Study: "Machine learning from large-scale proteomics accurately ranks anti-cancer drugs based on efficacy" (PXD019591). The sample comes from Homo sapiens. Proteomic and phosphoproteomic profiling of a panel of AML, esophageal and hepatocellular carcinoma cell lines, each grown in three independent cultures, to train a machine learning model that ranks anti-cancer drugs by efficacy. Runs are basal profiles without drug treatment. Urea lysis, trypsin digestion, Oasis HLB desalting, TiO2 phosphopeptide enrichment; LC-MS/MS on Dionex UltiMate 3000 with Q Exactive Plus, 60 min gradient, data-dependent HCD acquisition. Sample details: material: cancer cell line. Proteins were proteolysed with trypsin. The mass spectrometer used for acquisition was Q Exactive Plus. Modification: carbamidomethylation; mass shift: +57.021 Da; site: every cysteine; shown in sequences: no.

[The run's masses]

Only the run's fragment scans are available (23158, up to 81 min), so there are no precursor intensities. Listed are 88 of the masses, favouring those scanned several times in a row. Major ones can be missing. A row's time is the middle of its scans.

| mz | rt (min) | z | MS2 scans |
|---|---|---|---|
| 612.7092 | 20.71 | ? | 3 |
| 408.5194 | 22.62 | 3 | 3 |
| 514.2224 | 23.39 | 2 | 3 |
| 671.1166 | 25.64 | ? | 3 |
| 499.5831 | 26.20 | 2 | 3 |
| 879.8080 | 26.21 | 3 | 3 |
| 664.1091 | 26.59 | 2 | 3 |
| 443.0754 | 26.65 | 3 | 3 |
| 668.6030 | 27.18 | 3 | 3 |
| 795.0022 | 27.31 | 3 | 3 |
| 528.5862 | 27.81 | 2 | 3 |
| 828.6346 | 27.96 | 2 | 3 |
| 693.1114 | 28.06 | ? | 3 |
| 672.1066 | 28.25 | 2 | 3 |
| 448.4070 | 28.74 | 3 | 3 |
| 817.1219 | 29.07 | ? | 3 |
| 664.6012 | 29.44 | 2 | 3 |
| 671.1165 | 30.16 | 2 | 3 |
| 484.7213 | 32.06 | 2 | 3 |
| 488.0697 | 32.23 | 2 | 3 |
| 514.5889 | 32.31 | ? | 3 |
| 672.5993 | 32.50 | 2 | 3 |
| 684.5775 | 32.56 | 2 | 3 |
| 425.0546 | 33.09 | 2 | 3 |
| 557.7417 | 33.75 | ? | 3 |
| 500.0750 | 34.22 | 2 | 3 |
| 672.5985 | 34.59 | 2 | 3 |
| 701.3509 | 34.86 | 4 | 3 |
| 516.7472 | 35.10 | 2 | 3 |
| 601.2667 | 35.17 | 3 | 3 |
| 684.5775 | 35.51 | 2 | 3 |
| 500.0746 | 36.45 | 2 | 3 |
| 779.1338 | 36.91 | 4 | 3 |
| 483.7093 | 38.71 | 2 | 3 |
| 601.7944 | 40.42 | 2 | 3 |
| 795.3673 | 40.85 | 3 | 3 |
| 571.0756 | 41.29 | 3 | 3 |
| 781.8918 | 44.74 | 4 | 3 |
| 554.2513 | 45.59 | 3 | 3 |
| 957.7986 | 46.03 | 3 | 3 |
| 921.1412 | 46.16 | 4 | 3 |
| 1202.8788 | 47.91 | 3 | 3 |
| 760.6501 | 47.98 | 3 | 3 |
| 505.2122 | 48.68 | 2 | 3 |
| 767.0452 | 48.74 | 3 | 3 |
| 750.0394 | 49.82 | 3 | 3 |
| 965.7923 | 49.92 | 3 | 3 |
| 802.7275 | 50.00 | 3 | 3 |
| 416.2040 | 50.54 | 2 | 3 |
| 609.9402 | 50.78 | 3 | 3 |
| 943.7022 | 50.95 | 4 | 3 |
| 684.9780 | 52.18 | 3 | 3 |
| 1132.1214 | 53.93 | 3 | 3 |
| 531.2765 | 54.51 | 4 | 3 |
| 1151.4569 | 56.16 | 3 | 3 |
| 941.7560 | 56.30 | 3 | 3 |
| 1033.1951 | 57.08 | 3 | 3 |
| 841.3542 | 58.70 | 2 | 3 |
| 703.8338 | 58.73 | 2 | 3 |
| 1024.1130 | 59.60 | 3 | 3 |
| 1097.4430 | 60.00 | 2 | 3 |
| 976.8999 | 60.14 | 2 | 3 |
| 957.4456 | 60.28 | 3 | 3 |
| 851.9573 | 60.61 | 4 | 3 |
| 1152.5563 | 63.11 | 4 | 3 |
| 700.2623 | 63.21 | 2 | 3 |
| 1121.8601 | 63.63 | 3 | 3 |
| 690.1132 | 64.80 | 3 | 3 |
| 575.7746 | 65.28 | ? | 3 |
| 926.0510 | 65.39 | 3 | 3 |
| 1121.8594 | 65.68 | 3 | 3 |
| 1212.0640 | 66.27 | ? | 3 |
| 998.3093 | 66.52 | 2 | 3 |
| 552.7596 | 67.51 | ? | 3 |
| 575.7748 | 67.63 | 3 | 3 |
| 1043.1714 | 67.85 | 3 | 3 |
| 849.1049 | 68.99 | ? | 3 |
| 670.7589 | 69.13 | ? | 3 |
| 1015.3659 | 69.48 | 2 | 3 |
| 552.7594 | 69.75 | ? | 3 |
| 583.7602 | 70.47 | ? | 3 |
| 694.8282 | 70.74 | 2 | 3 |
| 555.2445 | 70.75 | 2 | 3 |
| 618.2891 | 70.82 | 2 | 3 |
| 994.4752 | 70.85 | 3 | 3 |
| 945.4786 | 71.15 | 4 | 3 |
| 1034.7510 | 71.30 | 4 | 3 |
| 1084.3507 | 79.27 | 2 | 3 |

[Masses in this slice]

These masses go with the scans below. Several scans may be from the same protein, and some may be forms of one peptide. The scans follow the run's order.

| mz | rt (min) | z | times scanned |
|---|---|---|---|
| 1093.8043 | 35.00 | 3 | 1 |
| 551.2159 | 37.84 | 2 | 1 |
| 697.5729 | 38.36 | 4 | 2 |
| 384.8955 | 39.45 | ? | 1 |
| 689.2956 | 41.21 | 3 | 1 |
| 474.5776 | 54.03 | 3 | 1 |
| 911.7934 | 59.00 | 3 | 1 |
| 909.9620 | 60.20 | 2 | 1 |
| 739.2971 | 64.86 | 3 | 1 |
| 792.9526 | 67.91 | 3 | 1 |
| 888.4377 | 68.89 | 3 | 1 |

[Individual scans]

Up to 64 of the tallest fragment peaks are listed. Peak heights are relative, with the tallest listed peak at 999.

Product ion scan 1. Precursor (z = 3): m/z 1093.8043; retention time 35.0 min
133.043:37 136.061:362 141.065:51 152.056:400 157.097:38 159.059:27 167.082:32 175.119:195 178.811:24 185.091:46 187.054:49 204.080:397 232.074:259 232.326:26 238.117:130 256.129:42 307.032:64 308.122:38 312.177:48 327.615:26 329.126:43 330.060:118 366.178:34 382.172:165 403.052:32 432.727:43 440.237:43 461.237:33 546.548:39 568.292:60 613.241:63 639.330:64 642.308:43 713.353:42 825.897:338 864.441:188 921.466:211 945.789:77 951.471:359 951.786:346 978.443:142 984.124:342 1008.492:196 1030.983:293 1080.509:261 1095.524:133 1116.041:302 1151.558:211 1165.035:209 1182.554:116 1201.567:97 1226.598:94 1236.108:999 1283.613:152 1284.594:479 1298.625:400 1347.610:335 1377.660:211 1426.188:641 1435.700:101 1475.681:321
Ions assigned: 175.119: y1 +R, 312.177: y2 +H, 440.237: y3 +Q, 568.292: y4 +Q, 639.330: y5 +A, 864.441: y7 +PQ, 432.727: y7²⁺, 921.466: y8 +G, 461.237: y8²⁺, 1008.492: y9 +S, 1095.524: y10 +S, 1182.554: y11 +S, 1283.613: y12 +T, 642.308: y12²⁺, 713.353: y14²⁺ +AA, 825.897: y17²⁺ +PGA, 232.074: b2 +CA, 329.126: b3 +P, 1236.108: y26-H3PO4²⁺, 1475.681: y31-H3PO4²⁺, 613.241: b7-H3PO4, 133.043: a1, 204.080: a2, 238.117: int(APS-H2O), 256.129: int(APS)
Candidates, best first:
1. CAPSAGS(+79.97)PAAAVGRES(+79.97)PGAAATSSSGPQAQQHR, probability 65%
2. CAPS(+79.97)AGSPAAAVGRES(+79.97)PGAAATSSSGPQAQQHR, probability 35%
Localization is not certain.
Protein: 7SK snRNA methylphosphate capping enzyme (MEPCE, Q7L2J0)

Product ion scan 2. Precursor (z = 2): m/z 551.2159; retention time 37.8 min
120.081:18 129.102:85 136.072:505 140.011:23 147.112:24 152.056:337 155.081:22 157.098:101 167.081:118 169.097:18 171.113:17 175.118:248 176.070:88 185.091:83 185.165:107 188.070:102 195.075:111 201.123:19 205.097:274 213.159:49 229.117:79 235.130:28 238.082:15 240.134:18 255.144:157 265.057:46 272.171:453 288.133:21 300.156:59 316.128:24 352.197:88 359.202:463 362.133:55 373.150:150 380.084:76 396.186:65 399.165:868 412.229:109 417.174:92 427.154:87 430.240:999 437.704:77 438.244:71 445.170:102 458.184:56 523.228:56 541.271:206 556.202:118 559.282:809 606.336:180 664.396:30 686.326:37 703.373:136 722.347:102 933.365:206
Ions assigned: 175.118: y1 +R, 272.171: y2 +P, 359.202: y3 +S, 430.240: y4 +A, 559.282: y5 +E, 722.347: y6 +Y, 380.084: b3 +(-17.03)-QT(+79.97)S, 255.144: y2-NH3, 412.229: y4-H2O, 541.271: y5-H2O, 396.186: y7-H2O²⁺, 195.075: b2-H3PO4, 445.170: b4-H3PO4, 265.057: a2, 157.098: int(SP-CO), 167.081: int(SP-H2O), 185.091: int(SP)
Candidates, best first:
1. (-17.03)-QT(+79.97)SYEASPR, probability 85%
2. (-17.03)-QTS(+79.97)YEASPR, probability 10%
Localization is not certain.
Protein: E3 ubiquitin-protein ligase RNF169 (RNF169, Q8NCN4)

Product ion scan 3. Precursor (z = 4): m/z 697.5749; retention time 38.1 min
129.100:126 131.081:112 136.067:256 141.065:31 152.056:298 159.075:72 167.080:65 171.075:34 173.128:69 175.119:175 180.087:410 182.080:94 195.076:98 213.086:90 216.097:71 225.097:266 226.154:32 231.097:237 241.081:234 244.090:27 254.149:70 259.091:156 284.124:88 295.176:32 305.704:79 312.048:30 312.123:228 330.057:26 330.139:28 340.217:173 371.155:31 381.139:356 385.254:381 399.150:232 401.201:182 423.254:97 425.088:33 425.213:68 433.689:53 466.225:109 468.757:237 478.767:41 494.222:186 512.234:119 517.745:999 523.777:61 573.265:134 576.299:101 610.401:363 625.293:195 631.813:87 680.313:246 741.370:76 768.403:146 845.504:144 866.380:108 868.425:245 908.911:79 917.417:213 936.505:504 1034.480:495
Ions assigned: 175.119: y1 +R, 385.254: y3 +PI, 610.401: y5 +PK, 305.704: y5²⁺, 1034.480: y8 +PCS(+79.97), 517.745: y8²⁺, 625.293: y10²⁺ +SQ, 917.417: y16²⁺, 259.091: b2 +EE, 340.217: y6-H3PO4²⁺, 936.505: y8-H3PO4, 468.757: y8-H3PO4²⁺, 573.265: y9-NH3²⁺, 576.299: y10-H3PO4²⁺, 680.313: y11-H2O²⁺, 868.425: y16-H3PO4²⁺, 908.911: y16-NH3²⁺, 241.081: b2-H2O, 399.150: b4-H2O, 512.234: b5-H2O, 231.097: a2, 131.081: int(AS-CO), 141.065: int(AS-H2O), 159.075: int(AS), 216.097: int(QS), 225.097: int(SH), 226.154: int(PK), 330.139: int(SNQ), 401.201: int(EASL), 425.088: int(PCS(+79.97)), 425.213: int(LSHS)
Candidates, best first:
1. EEASLLSHSPGTSNQSQPCS(+79.97)PKPIR, probability 90%
Protein: mRNA (2'-O-methyladenosine-N(6)-)-methyltransferase (PCIF1, Q9H4Z3)

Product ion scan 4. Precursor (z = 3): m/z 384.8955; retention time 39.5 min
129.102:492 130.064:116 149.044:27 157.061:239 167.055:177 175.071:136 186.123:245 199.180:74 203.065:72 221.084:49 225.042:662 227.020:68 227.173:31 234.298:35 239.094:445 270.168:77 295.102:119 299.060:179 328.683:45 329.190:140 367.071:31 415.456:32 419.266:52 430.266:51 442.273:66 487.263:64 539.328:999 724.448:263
Ions assigned: 329.190: y3 +GPR, 442.273: y4 +L, 539.328: y5 +P, 270.168: y5²⁺, 724.448: y7 +GK, 419.266: y8²⁺ +L, 203.065: b2 +SD, 175.071: a2
Candidates, best first:
1. SDLLGKPLGPR, probability 99%
Protein: Isoform 2 of Ribonucleoprotein PTB-binding 1 (RAVER1, Q8IY67-2) (or a close relative)

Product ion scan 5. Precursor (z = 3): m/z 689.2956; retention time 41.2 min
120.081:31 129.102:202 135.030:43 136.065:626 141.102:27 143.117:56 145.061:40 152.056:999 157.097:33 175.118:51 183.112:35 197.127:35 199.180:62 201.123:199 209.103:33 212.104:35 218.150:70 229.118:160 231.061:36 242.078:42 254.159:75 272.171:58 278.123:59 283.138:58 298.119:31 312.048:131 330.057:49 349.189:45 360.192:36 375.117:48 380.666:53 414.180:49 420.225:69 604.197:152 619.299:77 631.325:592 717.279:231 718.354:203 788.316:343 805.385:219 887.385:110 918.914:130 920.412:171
Ions assigned: 218.150: y2 +AK, 349.189: y3 +M, 420.225: y4 +A, 631.325: y6 +PN, 718.354: y7 +S, 805.385: y8 +S, 920.412: y9 +D, 209.103: b2 +AH, 604.197: b5 +S(+79.97)PM, 717.279: b6 +I, 788.316: b7 +A, 887.385: b8 +V, 129.102: y1-H2O, 201.123: y2-NH3, 278.123: b3-H3PO4, 619.299: b6-H3PO4, 145.061: int(GS), 157.097: int(VG), 212.104: int(PN), 231.061: int(DD), 283.138: int(PNA), 375.117: int(GSDD), 414.180: int(PNAM)
Candidates, best first:
1. AHS(+79.97)PMIAVGSDDSSPNAMAK, probability 99%
Protein: Nucleoporin SEH1 (SEH1L, Q96EE3)

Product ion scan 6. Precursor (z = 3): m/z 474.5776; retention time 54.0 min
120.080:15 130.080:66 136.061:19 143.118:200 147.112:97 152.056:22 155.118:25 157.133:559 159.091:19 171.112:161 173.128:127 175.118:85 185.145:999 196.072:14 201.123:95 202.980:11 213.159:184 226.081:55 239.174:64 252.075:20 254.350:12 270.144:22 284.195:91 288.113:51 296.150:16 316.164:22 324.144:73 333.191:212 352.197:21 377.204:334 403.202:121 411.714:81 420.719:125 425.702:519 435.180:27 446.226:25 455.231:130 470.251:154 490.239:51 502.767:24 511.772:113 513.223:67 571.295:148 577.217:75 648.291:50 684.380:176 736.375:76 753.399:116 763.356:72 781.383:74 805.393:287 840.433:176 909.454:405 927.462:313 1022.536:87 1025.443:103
Ions assigned: 147.112: y1 +K, 333.191: y2 +W, 470.251: y3 +H, 571.295: y4 +T, 684.380: y5 +L, 1025.443: y8 +SSS(+79.97), 513.223: y8²⁺, 284.195: b3 +LAV, 316.164: y2-NH3, 753.399: y6-H3PO4, 377.204: y6-H3PO4²⁺, 840.433: y7-H3PO4, 420.719: y7-H3PO4²⁺, 927.462: y8-H3PO4, 157.133: a2, 352.197: int(LTH), 159.091: imm W
Candidates, best first:
1. LAVLSSS(+79.97)LTHWK, probability 95%
Protein: Ragulator complex protein LAMTOR1 (LAMTOR1, Q6IAA8)

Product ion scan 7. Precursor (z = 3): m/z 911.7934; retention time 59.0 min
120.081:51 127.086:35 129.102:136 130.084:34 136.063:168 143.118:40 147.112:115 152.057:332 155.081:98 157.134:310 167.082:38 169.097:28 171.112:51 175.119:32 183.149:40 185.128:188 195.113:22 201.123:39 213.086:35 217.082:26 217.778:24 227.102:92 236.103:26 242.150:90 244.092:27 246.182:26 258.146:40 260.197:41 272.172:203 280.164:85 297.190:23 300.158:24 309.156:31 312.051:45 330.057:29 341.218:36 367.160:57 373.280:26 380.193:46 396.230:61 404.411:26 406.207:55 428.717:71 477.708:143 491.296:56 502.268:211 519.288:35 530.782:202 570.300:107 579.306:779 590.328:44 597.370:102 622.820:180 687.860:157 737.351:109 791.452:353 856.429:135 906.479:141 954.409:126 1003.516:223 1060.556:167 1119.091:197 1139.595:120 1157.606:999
Ions assigned: 147.112: y1 +K, 260.197: y2 +L, 373.280: y3 +L, 597.370: y5 +SH, 791.452: y7 +GH, 396.230: y7²⁺, 906.479: y8 +N(+0.98), 502.268: y9²⁺ +P, 1060.556: y10 +G, 530.782: y10²⁺, 1157.606: y11 +P, 579.306: y11²⁺, 622.820: y12²⁺ +S, 185.128: b2 +AI, 242.150: b3 +G, 129.102: y1-H2O, 130.084: y1-NH3, 1139.595: y11-H2O, 570.300: y11-H2O²⁺, 157.134: a2, 127.086: int(PG-CO), 143.118: int(IG-CO), 155.081: int(PG), 171.112: int(IG), 201.123: int(LS), 213.086: int(PN(+0.98)), 244.092: int(GEG), 258.146: int(LGS), 341.218: int(GLLG), 367.160: int(PGPN(+0.98))
Candidates, best first:
1. AIGS(+79.97)SPLGSGEGLLGLSPGPN(+0.98)GHSHLLK, probability 75%
Protein: Isoform 2 of Ribonucleoprotein PTB-binding 1 (RAVER1, Q8IY67-2) (or a close relative), if the peptide is right

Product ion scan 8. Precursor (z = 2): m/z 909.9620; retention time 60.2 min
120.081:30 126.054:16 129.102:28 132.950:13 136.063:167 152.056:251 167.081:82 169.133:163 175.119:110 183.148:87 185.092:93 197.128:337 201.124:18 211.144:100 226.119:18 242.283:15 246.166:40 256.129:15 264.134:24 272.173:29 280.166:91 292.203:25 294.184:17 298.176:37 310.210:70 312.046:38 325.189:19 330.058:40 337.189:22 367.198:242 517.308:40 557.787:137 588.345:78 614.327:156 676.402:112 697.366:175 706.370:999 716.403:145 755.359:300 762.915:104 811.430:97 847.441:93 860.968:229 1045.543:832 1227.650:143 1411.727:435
Ions assigned: 175.119: y1 +R, 517.308: y5, 588.345: y6 +A, 716.403: y7 +Q, 847.441: y8 +M, 1045.543: y10 +PT, 755.359: y14²⁺, 197.128: b2 +VP, 310.210: b3 +L, 557.787: y11-H3PO4²⁺, 1227.650: y12-H3PO4, 614.327: y12-H3PO4²⁺, 1411.727: y14-H3PO4, 706.370: y14-H3PO4²⁺, 762.915: y15-H3PO4²⁺, 292.203: b3-H2O, 676.402: b7-H3PO4, 169.133: a2, 860.968: p-H3PO4²⁺, 167.081: int(PS-H2O), 183.148: int(PL-CO), 185.092: int(PS), 201.124: int(SL), 211.144: int(PL), 280.166: int(LPS-H2O), 298.176: int(LPS)
Candidates, best first:
1. VPLPSLS(+79.97)PTMQAGTIAR, probability 99%
Protein: Dihydrolipoyllysine-residue acetyltransferase component of pyruvate dehydrogenase complex, mitochondrial (DLAT, P10515)

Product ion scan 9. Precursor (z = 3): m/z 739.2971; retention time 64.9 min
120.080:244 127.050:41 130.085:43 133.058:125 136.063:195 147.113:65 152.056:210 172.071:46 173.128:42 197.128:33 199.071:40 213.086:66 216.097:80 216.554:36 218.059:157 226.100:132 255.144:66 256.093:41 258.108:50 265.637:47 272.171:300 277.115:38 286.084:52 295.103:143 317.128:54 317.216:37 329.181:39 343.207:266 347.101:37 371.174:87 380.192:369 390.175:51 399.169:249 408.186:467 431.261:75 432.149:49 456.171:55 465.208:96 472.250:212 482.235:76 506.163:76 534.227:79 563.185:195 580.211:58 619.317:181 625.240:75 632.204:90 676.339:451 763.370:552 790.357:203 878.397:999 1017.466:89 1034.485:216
Ions assigned: 272.171: y2 +PR, 343.207: y3 +A, 472.250: y4 +E, 619.317: y5 +F, 676.339: y6 +G, 763.370: y7 +S, 878.397: y8 +D, 1034.485: y10 +GV, 506.163: b4, 563.185: b5 +G, 255.144: y2-NH3, 1017.466: y10-NH3, 295.103: b3-H3PO4, 408.186: b4-H3PO4, 465.208: b5-H3PO4, 625.240: b6-H3PO4, 218.059: int(GC), 277.115: int(FE), 317.128: int(CGV), 347.101: int(GEC), 120.080: imm F
Candidates, best first:
1. (-17.03)-QNS(+79.97)LGCIGECGVDSGFEAPR, probability 99%
Protein: RNA-binding protein MEX3A (MEX3A, A1L020)

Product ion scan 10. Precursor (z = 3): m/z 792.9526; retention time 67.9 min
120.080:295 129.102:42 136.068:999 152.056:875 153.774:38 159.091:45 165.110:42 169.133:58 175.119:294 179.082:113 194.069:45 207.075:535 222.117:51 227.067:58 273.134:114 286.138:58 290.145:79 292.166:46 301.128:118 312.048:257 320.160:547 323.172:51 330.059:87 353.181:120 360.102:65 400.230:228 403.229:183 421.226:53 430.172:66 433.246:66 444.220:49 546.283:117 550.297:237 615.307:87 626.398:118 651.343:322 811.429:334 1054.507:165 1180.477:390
Ions assigned: 175.119: y1 +R, 290.145: y2 +D, 403.229: y3 +L, 550.297: y4 +F, 651.343: y5 +T, 301.128: b2 +NW, 430.172: b3 +E, 1180.477: y10-H3PO4, 273.134: a2, 360.102: int(DED), 120.080: imm F, 159.091: imm W
Candidates, best first:
1. NWEDEDFYDS(+79.97)DDDTFLDR, probability 85%
Protein: Kanadaptin (SLC4A1AP, Q9BWU0)

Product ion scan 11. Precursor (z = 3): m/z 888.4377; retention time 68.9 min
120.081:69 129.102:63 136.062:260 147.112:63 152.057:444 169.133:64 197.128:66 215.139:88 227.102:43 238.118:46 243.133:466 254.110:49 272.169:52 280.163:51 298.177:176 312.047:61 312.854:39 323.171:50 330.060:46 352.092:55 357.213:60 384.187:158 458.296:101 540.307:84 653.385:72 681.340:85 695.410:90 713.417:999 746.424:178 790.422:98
Ions assigned: 147.112: y1 +K, 458.296: y4 +PTL, 713.417: y7 +PGT, 357.213: y7²⁺, 681.340: y13²⁺, 243.133: b2 +IE, 653.385: b6, 129.102: y1-H2O, 695.410: y7-H2O, 540.307: y11-H3PO4²⁺, 215.139: a2, 169.133: int(PV-CO), 197.128: int(PV), 280.163: int(PVT-H2O), 298.177: int(PVT), 352.092: int(PSS(+79.97)), 384.187: int(PTGQ)
Candidates, best first:
1. IEIPVTPTGQS(+79.97)VPSS(+79.97)PSIPGTPTLK, probability 35%
2. IEIPVTPTGQSVPS(+79.97)S(+79.97)PSIPGTPTLK, probability 10%
3. IEIPVTPT(+79.97)GQSVPSS(+79.97)PSIPGTPTLK, probability 10%
4. IEIPVTPTGQS(+79.97)VPSSPS(+79.97)IPGTPTLK, probability 5%
Localization is not certain.
Protein: mRNA (2'-O-methyladenosine-N(6)-)-methyltransferase (PCIF1, Q9H4Z3), if the peptide is right

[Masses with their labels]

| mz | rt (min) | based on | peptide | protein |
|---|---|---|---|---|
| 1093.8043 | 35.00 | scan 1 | CAPSAGS(+79.97)PAAAVGRES(+79.97)PGAAATSSSGPQAQQHR (site uncertain) | MEPCE |
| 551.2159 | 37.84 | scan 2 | (-17.03)-QT(+79.97)SYEASPR (site uncertain) | RNF169 |
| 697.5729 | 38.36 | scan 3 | EEASLLSHSPGTSNQSQPCS(+79.97)PKPIR | PCIF1 |
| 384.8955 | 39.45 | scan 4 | SDLLGKPLGPR | RAVER1 (or a close relative) |
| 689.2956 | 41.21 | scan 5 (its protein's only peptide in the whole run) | AHS(+79.97)PMIAVGSDDSSPNAMAK | SEH1L (rests on one peptide) |
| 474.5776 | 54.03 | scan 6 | LAVLSSS(+79.97)LTHWK | LAMTOR1 |
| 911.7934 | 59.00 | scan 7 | AIGS(+79.97)SPLGSGEGLLGLSPGPN(+0.98)GHSHLLK (uncertain) | RAVER1 (or a close relative), if the peptide is right |
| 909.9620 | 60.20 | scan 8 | VPLPSLS(+79.97)PTMQAGTIAR | DLAT |
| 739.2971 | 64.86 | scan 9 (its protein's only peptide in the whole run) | (-17.03)-QNS(+79.97)LGCIGECGVDSGFEAPR | MEX3A (rests on one peptide) |
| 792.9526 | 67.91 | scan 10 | NWEDEDFYDS(+79.97)DDDTFLDR | SLC4A1AP |
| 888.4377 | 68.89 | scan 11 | IEIPVTPTGQS(+79.97)VPSS(+79.97)PSIPGTPTLK (only a guess) | PCIF1, if the peptide is right |